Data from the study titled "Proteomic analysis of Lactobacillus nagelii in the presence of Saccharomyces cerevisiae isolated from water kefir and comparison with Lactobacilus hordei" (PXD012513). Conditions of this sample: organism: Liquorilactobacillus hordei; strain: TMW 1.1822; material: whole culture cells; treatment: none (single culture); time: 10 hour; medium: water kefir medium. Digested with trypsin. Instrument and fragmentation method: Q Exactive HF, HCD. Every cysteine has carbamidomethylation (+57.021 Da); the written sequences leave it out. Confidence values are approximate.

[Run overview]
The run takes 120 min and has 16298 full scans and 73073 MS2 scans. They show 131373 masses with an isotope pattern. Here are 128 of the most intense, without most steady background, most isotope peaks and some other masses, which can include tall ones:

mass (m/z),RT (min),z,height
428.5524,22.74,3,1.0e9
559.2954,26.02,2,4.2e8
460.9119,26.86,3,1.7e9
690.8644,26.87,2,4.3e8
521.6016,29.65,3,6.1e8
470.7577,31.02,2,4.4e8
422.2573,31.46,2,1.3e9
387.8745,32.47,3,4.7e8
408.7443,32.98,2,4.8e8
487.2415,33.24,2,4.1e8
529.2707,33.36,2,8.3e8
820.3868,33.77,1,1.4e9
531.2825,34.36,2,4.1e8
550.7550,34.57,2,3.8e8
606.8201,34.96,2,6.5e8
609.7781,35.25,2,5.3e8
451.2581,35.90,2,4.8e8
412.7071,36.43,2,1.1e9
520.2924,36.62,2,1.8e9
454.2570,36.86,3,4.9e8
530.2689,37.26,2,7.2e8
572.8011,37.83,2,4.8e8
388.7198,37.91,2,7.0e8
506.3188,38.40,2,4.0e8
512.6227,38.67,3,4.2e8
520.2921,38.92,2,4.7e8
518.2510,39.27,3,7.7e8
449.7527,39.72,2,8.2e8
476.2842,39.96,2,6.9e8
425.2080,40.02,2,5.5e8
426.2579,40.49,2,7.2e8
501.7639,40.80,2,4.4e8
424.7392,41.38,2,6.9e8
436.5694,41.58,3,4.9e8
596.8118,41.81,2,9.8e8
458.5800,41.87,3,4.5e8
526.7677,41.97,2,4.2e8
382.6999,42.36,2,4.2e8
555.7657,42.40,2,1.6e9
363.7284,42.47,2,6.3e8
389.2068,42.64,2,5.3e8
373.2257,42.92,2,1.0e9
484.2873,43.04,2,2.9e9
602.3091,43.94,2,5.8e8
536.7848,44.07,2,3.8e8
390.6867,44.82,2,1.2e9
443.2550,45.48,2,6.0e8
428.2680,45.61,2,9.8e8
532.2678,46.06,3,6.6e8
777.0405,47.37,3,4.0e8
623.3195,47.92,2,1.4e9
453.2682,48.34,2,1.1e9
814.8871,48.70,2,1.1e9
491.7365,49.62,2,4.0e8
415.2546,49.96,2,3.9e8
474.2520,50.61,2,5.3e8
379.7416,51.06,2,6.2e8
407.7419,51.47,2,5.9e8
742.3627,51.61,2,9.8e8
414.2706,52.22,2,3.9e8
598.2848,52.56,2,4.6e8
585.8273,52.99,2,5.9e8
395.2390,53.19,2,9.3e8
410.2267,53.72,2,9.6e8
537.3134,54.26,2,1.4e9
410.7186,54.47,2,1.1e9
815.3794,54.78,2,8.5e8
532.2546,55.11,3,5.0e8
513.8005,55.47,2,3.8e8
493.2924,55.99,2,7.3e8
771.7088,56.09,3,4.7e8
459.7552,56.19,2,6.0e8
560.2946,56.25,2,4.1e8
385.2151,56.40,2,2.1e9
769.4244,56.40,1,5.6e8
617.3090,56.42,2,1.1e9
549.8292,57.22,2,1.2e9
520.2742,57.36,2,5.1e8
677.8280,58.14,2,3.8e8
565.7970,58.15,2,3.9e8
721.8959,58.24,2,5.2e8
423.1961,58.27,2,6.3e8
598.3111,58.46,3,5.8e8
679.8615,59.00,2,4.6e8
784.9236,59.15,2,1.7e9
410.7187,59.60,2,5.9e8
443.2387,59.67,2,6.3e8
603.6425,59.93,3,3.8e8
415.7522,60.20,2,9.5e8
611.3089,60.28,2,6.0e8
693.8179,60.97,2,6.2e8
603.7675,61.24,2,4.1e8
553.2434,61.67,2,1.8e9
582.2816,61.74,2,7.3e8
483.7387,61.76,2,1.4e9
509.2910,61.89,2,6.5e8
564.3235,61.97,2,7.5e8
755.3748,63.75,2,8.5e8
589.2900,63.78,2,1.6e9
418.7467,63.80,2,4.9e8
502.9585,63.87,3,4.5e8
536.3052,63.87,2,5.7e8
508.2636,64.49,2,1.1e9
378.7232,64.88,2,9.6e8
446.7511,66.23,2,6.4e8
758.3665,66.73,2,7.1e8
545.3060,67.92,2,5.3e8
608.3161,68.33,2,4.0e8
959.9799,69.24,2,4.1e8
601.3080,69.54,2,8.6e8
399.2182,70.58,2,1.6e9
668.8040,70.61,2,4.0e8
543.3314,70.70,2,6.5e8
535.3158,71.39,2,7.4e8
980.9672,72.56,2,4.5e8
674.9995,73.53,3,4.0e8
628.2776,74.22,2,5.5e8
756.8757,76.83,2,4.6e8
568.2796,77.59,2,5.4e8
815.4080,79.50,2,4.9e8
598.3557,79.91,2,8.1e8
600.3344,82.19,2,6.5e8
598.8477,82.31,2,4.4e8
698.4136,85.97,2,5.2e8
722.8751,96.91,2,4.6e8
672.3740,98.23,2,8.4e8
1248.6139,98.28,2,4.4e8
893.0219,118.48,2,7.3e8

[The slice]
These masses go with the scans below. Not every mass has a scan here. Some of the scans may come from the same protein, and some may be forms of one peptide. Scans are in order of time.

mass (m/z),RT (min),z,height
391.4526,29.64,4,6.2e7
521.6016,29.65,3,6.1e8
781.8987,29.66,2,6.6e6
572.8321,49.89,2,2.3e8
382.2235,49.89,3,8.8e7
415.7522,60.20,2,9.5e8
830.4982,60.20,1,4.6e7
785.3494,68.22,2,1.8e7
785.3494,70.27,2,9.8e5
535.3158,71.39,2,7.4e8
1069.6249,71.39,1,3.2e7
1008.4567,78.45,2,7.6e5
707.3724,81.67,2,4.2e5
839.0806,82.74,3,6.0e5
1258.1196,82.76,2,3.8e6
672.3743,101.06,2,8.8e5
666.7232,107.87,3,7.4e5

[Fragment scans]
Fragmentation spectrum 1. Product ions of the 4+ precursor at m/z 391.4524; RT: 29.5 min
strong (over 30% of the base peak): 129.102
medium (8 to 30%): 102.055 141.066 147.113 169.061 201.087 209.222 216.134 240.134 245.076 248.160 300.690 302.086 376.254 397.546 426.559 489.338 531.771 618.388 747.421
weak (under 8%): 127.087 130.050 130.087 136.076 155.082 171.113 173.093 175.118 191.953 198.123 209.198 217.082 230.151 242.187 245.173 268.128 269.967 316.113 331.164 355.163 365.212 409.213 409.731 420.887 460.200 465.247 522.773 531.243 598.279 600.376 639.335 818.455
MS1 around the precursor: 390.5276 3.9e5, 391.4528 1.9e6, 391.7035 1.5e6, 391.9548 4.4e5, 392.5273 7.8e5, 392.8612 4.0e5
Fragment assignments: 147.113 (y1 +K), 248.160 (y2 +T), 376.254 (y3 +K), 489.338 (y4 +I), 245.173 (y4^2), 618.388 (y5 +E), 747.421 (y6 +E), 818.455 (y7 +A), 409.731 (y7^2), 531.771 (y9^2 +DE), 397.546 (y10^3 +K), 639.335 (y11^2 +S), 426.559 (y11^3), 129.102 (y1-H2O), 130.087 (y1-NH3), 230.151 (y2-H2O), 600.376 (y5-H2O), 300.690 (y5-H2O^2), 365.212 (y6-H2O^2), 465.247 (y8-H2O^2), 169.061 (b2-H2O), 268.128 (b3-H2O), 355.163 (b4-H2O), 598.279 (b6-H2O), 102.055 (a1), 173.093 (EA-CO internal), 198.123 (SK-H2O internal), 201.087 (EA internal), 216.134 (SK internal), 217.082 (DE-CO internal), 242.187 (IK internal), 245.076 (DE internal), 316.113 (DEA internal), 460.200 (SKDE internal)
Candidate peptides:
* EGVSKDEAEEIKTK (0.99)
From: Large ribosomal subunit protein bL12 (rplL, A0A3Q8CBH1, Liquorilactobacillus hordei)

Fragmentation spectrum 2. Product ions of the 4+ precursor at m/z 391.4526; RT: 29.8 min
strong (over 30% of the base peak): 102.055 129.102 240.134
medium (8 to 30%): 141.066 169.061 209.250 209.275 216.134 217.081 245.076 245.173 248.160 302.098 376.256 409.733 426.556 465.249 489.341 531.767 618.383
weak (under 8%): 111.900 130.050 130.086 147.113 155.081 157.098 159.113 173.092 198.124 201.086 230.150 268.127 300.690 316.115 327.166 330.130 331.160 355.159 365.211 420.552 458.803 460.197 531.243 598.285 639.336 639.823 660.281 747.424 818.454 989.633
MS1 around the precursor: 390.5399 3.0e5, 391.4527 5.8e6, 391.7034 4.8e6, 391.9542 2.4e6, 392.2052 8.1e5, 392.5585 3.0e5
Same precursor as scan 1 and at about the same time. Shared peaks include scan 1's y4^2, y5, y6, y7, y7^2, y9^2, y11^2 and y11^3.
Fragment assignments: 147.113 (y1 +K), 248.160 (y2 +T), 376.256 (y3 +K), 489.341 (y4 +I), 245.173 (y4^2), 618.383 (y5 +E), 747.424 (y6 +E), 818.454 (y7 +A), 409.733 (y7^2), 531.767 (y9^2 +DE), 639.336 (y11^2 +SK), 426.556 (y11^3), 129.102 (y1-H2O), 130.086 (y1-NH3), 230.150 (y2-H2O), 300.690 (y5-H2O^2), 365.211 (y6-H2O^2), 465.249 (y8-H2O^2), 169.061 (b2-H2O), 268.127 (b3-H2O), 355.159 (b4-H2O), 598.285 (b6-H2O), 102.055 (a1), 157.098 (GV internal), 173.092 (EA-CO internal), 198.124 (SK-H2O internal), 201.086 (EA internal), 216.134 (SK internal), 217.081 (DE-CO internal), 245.076 (DE internal), 316.115 (DEA internal), 330.130 (EAE internal), 331.160 (SKD internal)
Candidate peptides:
* EGVSKDEAEEIKTK (0.99)
From: Large ribosomal subunit protein bL12 (rplL, A0A3Q8CBH1, Liquorilactobacillus hordei)

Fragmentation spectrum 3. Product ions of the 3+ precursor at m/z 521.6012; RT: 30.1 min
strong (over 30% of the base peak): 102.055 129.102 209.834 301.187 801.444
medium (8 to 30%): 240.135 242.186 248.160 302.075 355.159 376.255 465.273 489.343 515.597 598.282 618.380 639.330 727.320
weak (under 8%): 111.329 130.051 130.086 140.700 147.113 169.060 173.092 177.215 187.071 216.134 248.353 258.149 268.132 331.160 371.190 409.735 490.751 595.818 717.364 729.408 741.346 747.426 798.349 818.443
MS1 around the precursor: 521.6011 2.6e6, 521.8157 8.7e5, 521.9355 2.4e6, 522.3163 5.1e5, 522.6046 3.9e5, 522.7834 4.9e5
Same neutral mass as scan 2, in a different charge state and at about the same time. Recurring here: that scan's y1, y2, y3, y4, y5, y6, y7^2 and y11^2.
Fragment assignments: 147.113 (y1 +K), 248.160 (y2 +T), 376.255 (y3 +K), 489.343 (y4 +I), 618.380 (y5 +E), 747.426 (y6 +E), 409.735 (y7^2 +A), 595.818 (y10^2 +KDE), 639.330 (y11^2 +S), 187.071 (b2 +EG), 129.102 (y1-H2O), 130.086 (y1-NH3), 301.187 (y5-NH3^2), 729.408 (y6-H2O), 801.444 (y7-NH3), 169.060 (b2-H2O), 268.132 (b3-H2O), 355.159 (b4-H2O), 598.282 (b6-H2O), 727.320 (b7-H2O), 798.349 (b8-H2O), 102.055 (a1), 258.149 (a3), 515.597 (precursor-H2O^3), 216.134 (SK internal), 242.186 (IK internal), 331.160 (SKD internal)
Candidate peptides:
* EGVSKDEAEEIKTK (0.99)
From: Large ribosomal subunit protein bL12 (rplL, A0A3Q8CBH1, Liquorilactobacillus hordei)

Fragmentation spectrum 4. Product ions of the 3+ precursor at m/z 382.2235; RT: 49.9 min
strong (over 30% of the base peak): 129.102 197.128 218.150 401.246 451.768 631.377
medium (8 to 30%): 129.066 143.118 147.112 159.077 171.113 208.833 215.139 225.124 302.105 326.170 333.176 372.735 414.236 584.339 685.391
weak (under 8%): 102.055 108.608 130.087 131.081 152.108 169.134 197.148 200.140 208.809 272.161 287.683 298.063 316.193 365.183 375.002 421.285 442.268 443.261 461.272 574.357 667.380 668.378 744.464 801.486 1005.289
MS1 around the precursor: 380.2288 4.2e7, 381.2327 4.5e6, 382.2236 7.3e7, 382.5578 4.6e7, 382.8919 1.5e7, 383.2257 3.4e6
Fragment assignments: 147.112 (y1 +K), 218.150 (y2 +A), 333.176 (y3 +D), 461.272 (y4 +K), 574.357 (y5 +L), 287.683 (y5^2), 631.377 (y6 +G), 316.193 (y6^2), 744.464 (y7 +L), 372.735 (y7^2), 801.486 (y8 +G), 401.246 (y8^2), 451.768 (y9^2 +T), 129.102 (y1-H2O), 130.087 (y1-NH3), 200.140 (y2-H2O), 443.261 (y4-H2O), 225.124 (b2-H2O), 326.170 (b3-H2O), 102.055 (a1), 215.139 (a2), 131.081 (TG-CO internal), 143.118 (GL-CO internal), 159.077 (TG internal), 171.113 (GL internal), 272.161 (ITG internal), 414.236 (GLKD internal)
Candidate peptides:
* EITGLGLKDAK (0.99)
From: Large ribosomal subunit protein bL12 (rplL, A0A3Q8CBH1, Liquorilactobacillus hordei)

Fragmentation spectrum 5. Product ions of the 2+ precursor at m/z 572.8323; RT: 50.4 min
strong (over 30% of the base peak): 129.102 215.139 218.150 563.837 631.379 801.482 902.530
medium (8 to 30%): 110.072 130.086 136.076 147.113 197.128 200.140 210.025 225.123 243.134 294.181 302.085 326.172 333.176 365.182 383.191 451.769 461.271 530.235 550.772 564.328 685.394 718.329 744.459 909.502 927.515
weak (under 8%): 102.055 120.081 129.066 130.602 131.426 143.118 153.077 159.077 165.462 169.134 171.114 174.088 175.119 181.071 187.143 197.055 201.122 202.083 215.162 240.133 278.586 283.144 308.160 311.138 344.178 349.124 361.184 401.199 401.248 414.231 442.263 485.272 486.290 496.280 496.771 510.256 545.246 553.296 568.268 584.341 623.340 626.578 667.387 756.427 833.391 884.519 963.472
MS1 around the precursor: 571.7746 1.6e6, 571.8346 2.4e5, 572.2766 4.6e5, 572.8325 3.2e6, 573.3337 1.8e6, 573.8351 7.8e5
Same neutral mass as scan 4, in a different charge state and at about the same time. Recurring here: scan 4's y2, y3, y4, y6, y7, y8, y8^2 and y9^2.
Fragment assignments: 147.113 (y1 +K), 218.150 (y2 +A), 333.176 (y3 +D), 461.271 (y4 +K), 631.379 (y6 +GL), 744.459 (y7 +L), 801.482 (y8 +G), 401.248 (y8^2), 902.530 (y9 +T), 451.769 (y9^2), 243.134 (b2 +EI), 344.178 (b3 +T), 401.199 (b4 +G), 927.515 (b9), 129.102 (y1-H2O), 130.086 (y1-NH3), 200.140 (y2-H2O), 201.122 (y2-NH3), 884.519 (y9-H2O), 225.123 (b2-H2O), 326.172 (b3-H2O), 383.191 (b4-H2O), 496.280 (b5-H2O), 553.296 (b6-H2O), 909.502 (b9-H2O), 102.055 (a1), 215.139 (a2), 143.118 (GL-CO internal), 159.077 (TG internal), 171.114 (GL internal), 414.231 (GLKD internal)
Candidate peptides:
* EITGLGLKDAK (0.99)
From: Large ribosomal subunit protein bL12 (rplL, A0A3Q8CBH1, Liquorilactobacillus hordei)

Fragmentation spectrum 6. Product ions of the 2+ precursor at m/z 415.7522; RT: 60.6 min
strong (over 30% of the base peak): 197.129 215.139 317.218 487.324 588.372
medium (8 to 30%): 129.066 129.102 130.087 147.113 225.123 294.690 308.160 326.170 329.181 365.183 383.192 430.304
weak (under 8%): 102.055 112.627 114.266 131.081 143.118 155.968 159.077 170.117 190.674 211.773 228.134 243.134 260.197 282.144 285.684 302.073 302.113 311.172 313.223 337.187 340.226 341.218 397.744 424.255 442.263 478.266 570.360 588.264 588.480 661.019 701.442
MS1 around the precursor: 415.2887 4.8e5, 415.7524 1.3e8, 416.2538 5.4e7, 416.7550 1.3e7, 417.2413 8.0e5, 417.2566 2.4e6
Compared with scan 4, this peptide measures about 314.16 Da lighter. Shared peaks include that scan's y1. Moved by the same mass, divided by the ion's charge: scan 4's y5 to 260.197 (y2 here), y6 to 317.218 (y3 here), y7 to 430.304 (y4 here), y8 to 487.324 (y5 here), y9^2 to 294.690 (y6^2 here).
Fragment assignments: 147.113 (y1 +K), 260.197 (y2 +L), 317.218 (y3 +G), 430.304 (y4 +L), 487.324 (y5 +G), 588.372 (y6 +T), 294.690 (y6^2), 243.134 (b2 +EI), 129.102 (y1-H2O), 130.087 (y1-NH3), 570.360 (y6-H2O), 285.684 (y6-H2O^2), 225.123 (b2-H2O), 326.170 (b3-H2O), 383.192 (b4-H2O), 102.055 (a1), 215.139 (a2), 131.081 (TG-CO internal), 159.077 (TG internal), 228.134 (GLG internal), 329.181 (TGLG internal), 341.218 (GLGL internal)
Candidate peptides:
* EITGLGLK (0.99)
From: Large ribosomal subunit protein bL12 (rplL, A0A3Q8CBH1, Liquorilactobacillus hordei)

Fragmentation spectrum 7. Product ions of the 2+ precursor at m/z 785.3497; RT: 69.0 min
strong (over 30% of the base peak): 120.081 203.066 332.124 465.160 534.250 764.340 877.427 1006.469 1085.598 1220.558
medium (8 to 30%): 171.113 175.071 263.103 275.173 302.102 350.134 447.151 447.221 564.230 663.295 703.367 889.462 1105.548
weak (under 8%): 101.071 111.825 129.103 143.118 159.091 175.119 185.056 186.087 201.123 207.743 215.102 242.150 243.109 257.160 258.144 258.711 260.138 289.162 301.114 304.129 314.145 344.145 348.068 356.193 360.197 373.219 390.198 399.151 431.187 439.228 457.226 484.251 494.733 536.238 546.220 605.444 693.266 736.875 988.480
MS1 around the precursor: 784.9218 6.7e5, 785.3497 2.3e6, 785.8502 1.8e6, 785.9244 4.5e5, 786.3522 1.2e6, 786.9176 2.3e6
Fragment assignments: 275.173 (y2 +QK), 390.198 (y3 +D), 447.221 (y4 +G), 534.250 (y5 +S), 663.295 (y6 +E), 764.340 (y7 +T), 877.427 (y8 +L), 1006.469 (y9 +E), 1105.548 (y10 +V), 1220.558 (y11 +D), 203.066 (b2 +DS), 350.134 (b3 +F), 465.160 (b4 +D), 564.230 (b5 +V), 693.266 (b6 +E), 129.103 (y1-H2O), 257.160 (y2-H2O), 258.144 (y2-NH3), 494.733 (y9-H2O^2), 185.056 (b2-H2O), 332.124 (b3-H2O), 447.151 (b4-H2O), 546.220 (b5-H2O), 175.071 (a2), 536.238 (a5), 215.102 (DV internal), 263.103 (FD internal), 301.114 (GDQ internal), 344.145 (DVE internal), 457.226 (DVEL internal), 101.071 (imm Q), 120.081 (imm F)
Candidate peptides:
* DSFDVELTESGDQK (0.99)
From: Large ribosomal subunit protein bL12 (rplL, A0A3Q8CBH1, Liquorilactobacillus hordei)

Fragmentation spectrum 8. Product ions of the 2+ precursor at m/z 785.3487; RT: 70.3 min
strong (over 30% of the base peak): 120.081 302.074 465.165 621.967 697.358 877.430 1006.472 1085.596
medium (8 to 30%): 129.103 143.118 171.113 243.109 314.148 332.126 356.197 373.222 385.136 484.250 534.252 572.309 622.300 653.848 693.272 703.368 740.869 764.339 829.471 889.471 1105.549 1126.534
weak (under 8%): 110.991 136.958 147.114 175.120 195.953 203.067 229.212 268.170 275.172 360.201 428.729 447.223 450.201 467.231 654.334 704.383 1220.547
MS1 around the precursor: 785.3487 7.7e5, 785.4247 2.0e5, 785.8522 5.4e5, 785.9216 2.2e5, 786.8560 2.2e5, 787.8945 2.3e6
The same precursor as scan 7. Recurring here: scan 7's b6, y2, y4, y5, y7, y8, y9 and y10.
Fragment assignments: 147.114 (y1 +K), 275.172 (y2 +Q), 447.223 (y4 +GD), 534.252 (y5 +S), 764.339 (y7 +TE), 877.430 (y8 +L), 1006.472 (y9 +E), 1105.549 (y10 +V), 203.067 (b2 +DS), 465.165 (b4 +FD), 693.272 (b6 +VE), 129.103 (y1-H2O), 332.126 (b3-H2O), 120.081 (imm F)
Candidate peptides:
* DSFDVELTESGDQK (0.99)
From: Large ribosomal subunit protein bL12 (rplL, A0A3Q8CBH1, Liquorilactobacillus hordei)

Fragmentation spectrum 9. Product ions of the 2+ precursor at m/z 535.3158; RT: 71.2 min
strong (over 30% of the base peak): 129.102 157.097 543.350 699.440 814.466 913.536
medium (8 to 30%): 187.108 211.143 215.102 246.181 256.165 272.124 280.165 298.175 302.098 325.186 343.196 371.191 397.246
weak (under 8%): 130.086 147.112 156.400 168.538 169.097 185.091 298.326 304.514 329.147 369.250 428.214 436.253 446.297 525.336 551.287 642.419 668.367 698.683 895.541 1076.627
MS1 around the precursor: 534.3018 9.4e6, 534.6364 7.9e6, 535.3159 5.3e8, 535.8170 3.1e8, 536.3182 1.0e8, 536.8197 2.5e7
Fragment assignments: 147.112 (y1 +K), 246.181 (y2 +V), 446.297 (y4 +SI), 543.350 (y5 +P), 642.419 (y6 +V), 699.440 (y7 +G), 814.466 (y8 +D), 913.536 (y9 +V), 157.097 (b2 +GV), 256.165 (b3 +V), 371.191 (b4 +D), 428.214 (b5 +G), 130.086 (y1-NH3), 525.336 (y5-H2O), 129.102 (a2), 343.196 (a4), 185.091 (PS internal), 187.108 (VD-CO internal), 215.102 (VD internal), 272.124 (VDG internal), 280.165 (PSI-H2O internal), 298.175 (PSI internal), 397.246 (VPSI internal)
Candidate peptides:
* GVVDGVPSIVK (0.99)
From: Large ribosomal subunit protein bL12 (rplL, A0A3Q8CBH1, Liquorilactobacillus hordei)

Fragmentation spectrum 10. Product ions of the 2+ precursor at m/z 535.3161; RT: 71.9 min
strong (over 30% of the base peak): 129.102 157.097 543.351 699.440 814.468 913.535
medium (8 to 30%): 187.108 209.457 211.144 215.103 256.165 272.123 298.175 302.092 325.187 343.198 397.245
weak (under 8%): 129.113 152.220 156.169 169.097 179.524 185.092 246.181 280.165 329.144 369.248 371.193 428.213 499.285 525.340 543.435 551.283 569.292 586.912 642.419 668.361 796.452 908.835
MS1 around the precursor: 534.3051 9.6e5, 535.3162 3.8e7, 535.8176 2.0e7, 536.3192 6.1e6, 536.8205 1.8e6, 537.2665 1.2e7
Same precursor as scan 9. The peaks in common include scan 9's b4, b5, y2, y5, y6, y7, y8 and y9.
Fragment assignments: 246.181 (y2 +VK), 543.351 (y5 +PSI), 642.419 (y6 +V), 699.440 (y7 +G), 814.468 (y8 +D), 913.535 (y9 +V), 157.097 (b2 +GV), 256.165 (b3 +V), 371.193 (b4 +D), 428.213 (b5 +G), 525.340 (y5-H2O), 796.452 (y8-H2O), 129.102 (a2), 343.198 (a4), 185.092 (PS internal), 187.108 (VD-CO internal), 215.103 (VD internal), 272.123 (VDG internal), 280.165 (PSI-H2O internal), 298.175 (PSI internal), 397.245 (VPSI internal)
Candidate peptides:
* GVVDGVPSIVK (0.99)
From: Large ribosomal subunit protein bL12 (rplL, A0A3Q8CBH1, Liquorilactobacillus hordei)

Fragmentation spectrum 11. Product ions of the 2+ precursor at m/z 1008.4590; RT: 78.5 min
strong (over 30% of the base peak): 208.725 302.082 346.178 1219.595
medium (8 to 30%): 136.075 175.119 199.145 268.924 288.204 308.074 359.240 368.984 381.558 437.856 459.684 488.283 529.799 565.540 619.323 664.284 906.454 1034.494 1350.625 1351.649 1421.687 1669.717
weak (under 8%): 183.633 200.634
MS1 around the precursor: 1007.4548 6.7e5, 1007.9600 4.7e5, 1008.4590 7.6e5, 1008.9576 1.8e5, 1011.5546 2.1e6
Fragment assignments: nothing assigned
Candidate peptides: unidentified

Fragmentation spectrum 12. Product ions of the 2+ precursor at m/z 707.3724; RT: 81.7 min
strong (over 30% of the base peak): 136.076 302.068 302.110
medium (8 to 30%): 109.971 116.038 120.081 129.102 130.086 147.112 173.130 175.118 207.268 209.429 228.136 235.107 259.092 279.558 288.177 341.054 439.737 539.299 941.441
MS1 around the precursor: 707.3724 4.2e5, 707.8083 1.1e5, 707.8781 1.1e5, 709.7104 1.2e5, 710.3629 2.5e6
Fragment assignments: nothing assigned
Candidate peptides: no confident match

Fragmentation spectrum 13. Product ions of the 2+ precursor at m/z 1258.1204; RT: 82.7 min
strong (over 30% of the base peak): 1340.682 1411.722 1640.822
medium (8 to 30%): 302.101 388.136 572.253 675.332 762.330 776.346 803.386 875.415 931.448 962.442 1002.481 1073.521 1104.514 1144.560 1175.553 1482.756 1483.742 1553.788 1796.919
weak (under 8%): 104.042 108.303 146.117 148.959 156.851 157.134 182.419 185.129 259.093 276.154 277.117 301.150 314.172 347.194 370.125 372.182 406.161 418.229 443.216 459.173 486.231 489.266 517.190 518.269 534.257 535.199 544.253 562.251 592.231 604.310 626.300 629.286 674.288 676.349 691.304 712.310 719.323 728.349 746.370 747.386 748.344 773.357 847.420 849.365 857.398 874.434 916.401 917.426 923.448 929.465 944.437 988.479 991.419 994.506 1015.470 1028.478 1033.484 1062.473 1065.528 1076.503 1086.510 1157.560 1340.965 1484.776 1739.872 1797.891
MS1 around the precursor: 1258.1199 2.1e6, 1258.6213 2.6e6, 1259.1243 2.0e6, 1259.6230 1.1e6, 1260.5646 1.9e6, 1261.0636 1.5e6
Fragment assignments: 276.154 (y2 +EK), 347.194 (y3 +A), 418.229 (y4 +A), 489.266 (y5 +A), 675.332 (y7 +GE), 746.370 (y8 +A), 803.386 (y9 +G), 874.434 (y10 +A), 931.448 (y11 +G), 1002.481 (y12 +A), 1073.521 (y13 +A), 1144.560 (y14 +A), 1340.682 (y16 +PV), 1411.722 (y17 +A), 1482.756 (y18 +A), 1553.788 (y19 +A), 1640.822 (y20 +S), 1739.872 (y21 +V), 1796.919 (y22 +G), 185.129 (b2 +AI), 314.172 (b3 +E), 443.216 (b4 +E), 572.253 (b5 +E), 719.323 (b6 +F), 776.346 (b7 +G), 875.415 (b8 +V), 962.442 (b9 +S), 1033.484 (b10 +A), 1104.514 (b11 +A), 1175.553 (b12 +A), 728.349 (y8-H2O), 857.398 (b8-H2O), 944.437 (b9-H2O), 1015.470 (b10-H2O), 1086.510 (b11-H2O), 1157.560 (b12-H2O), 157.134 (a2), 847.420 (a8), 259.093 (EE internal), 277.117 (EF internal), 301.150 (SAAA internal), 370.125 (EEE-H2O internal), 388.136 (EEE internal), 406.161 (EEF internal), 535.199 (EEEF internal)
Candidate peptides:
* AIEEEFGVSAAAPVAAAGAGAGEAAAEK (0.99)
From: Large ribosomal subunit protein bL12 (rplL, A0A3Q8CBH1, Liquorilactobacillus hordei)

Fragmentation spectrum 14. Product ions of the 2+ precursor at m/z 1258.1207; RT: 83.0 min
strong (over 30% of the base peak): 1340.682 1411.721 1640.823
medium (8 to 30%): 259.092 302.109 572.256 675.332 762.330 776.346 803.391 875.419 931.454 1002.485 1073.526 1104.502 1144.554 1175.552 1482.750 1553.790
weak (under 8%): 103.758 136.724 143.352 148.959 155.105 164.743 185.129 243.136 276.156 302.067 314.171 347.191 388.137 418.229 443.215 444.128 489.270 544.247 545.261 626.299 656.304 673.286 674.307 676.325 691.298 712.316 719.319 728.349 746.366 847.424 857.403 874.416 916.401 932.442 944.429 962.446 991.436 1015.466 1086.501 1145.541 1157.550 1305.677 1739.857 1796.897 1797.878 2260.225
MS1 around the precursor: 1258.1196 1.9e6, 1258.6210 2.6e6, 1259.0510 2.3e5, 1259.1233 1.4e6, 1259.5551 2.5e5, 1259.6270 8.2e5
The same precursor as scan 13 and at about the same time. The peaks in common include that scan's y13, y14, y16, y17, y18, y19, y20 and y22.
Fragment assignments: 276.156 (y2 +EK), 347.191 (y3 +A), 418.229 (y4 +A), 489.270 (y5 +A), 675.332 (y7 +GE), 746.366 (y8 +A), 803.391 (y9 +G), 874.416 (y10 +A), 931.454 (y11 +G), 1002.485 (y12 +A), 1073.526 (y13 +A), 1144.554 (y14 +A), 1340.682 (y16 +PV), 1411.721 (y17 +A), 1482.750 (y18 +A), 1553.790 (y19 +A), 1640.823 (y20 +S), 1796.897 (y22 +GV), 185.129 (b2 +AI), 314.171 (b3 +E), 443.215 (b4 +E), 572.256 (b5 +E), 719.319 (b6 +F), 776.346 (b7 +G), 875.419 (b8 +V), 962.446 (b9 +S), 1104.502 (b11 +AA), 1175.552 (b12 +A), 728.349 (y8-H2O), 857.403 (b8-H2O), 944.429 (b9-H2O), 1015.466 (b10-H2O), 1086.501 (b11-H2O), 1157.550 (b12-H2O), 847.424 (a8), 243.136 (IE internal), 259.092 (EE internal), 388.137 (EEE internal)
Candidate peptides:
* AIEEEFGVSAAAPVAAAGAGAGEAAAEK (0.99)
From: Large ribosomal subunit protein bL12 (rplL, A0A3Q8CBH1, Liquorilactobacillus hordei)

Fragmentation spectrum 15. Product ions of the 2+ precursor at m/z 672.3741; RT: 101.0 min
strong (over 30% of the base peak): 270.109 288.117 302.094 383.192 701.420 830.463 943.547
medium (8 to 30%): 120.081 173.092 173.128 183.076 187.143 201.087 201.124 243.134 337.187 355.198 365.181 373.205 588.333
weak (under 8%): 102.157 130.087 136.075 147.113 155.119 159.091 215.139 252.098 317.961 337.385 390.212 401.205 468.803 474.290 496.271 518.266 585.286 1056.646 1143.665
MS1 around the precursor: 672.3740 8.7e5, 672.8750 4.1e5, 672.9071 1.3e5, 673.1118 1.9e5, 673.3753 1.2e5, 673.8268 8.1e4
Fragment assignments: 147.113 (y1 +K), 474.290 (y4 +DLV), 588.333 (y5 +N), 701.420 (y6 +L), 830.463 (y7 +E), 943.547 (y8 +L), 1056.646 (y9 +I), 1143.665 (y10 +S), 201.087 (b2 +EA), 288.117 (b3 +S), 401.205 (b4 +I), 130.087 (y1-NH3), 183.076 (b2-H2O), 270.109 (b3-H2O), 383.192 (b4-H2O), 496.271 (b5-H2O), 173.092 (a2), 173.128 (SI-CO internal), 201.124 (SI internal), 215.139 (LE-CO internal), 243.134 (LE internal)
Candidate peptides:
* EASILELNDLVK (0.99)
From: Large ribosomal subunit protein bL12 (rplL, A0A3Q8CBH1, Liquorilactobacillus hordei)

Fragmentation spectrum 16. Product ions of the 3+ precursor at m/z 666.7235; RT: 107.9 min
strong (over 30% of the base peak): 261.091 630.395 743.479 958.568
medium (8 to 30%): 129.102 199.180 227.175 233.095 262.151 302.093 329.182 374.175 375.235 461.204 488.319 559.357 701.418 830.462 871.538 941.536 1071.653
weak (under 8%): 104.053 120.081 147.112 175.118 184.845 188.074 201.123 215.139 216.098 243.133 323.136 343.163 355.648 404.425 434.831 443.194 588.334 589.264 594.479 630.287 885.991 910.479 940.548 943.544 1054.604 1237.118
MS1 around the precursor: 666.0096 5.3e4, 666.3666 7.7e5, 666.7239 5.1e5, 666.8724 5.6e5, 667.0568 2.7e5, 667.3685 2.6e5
Fragment assignments: 147.112 (y1 +K), 588.334 (y5), 701.418 (y6 +L), 830.462 (y7 +E), 943.544 (y8 +L), 885.991 (y16^2), 227.175 (b2 +II), 941.536 (b9), 1054.604 (b10 +I), 129.102 (y1-H2O), 199.180 (a2)
Candidate peptides:
* IIADLKEASILELNDLVK as its M+1 isotope (0.90)
From: Large ribosomal subunit protein bL12 (rplL, A0A3Q8CBH1, Liquorilactobacillus hordei)

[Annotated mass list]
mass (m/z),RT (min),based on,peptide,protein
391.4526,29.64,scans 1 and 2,EGVSKDEAEEIKTK,rplL
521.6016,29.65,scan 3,EGVSKDEAEEIKTK,rplL
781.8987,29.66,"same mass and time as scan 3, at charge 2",EGVSKDEAEEIKTK,rplL
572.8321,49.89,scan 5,EITGLGLKDAK,rplL
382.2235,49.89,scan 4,EITGLGLKDAK,rplL
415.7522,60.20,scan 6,EITGLGLK,rplL
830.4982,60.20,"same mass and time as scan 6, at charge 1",EITGLGLK,rplL
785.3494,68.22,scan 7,DSFDVELTESGDQK,rplL
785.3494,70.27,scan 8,DSFDVELTESGDQK,rplL
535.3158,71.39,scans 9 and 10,GVVDGVPSIVK,rplL
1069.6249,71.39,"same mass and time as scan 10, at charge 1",GVVDGVPSIVK,rplL
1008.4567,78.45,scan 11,unlabelled,-
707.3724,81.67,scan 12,unlabelled,-
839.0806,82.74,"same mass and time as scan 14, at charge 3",AIEEEFGVSAAAPVAAAGAGAGEAAAEK,rplL
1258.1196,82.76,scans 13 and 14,AIEEEFGVSAAAPVAAAGAGAGEAAAEK,rplL
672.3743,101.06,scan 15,EASILELNDLVK,rplL
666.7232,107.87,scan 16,IIADLKEASILELNDLVK as its M+1 isotope,rplL

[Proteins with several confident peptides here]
- Scans 1, 2, 3, 4, 5, 6, 7, 8, 9, 10, 13, 14, 15 and 16: 8 peptides of Large ribosomal subunit protein bL12 (rplL, A0A3Q8CBH1, Liquorilactobacillus hordei). These scans cover residues 8-67 and 76-111 of its 122 residues.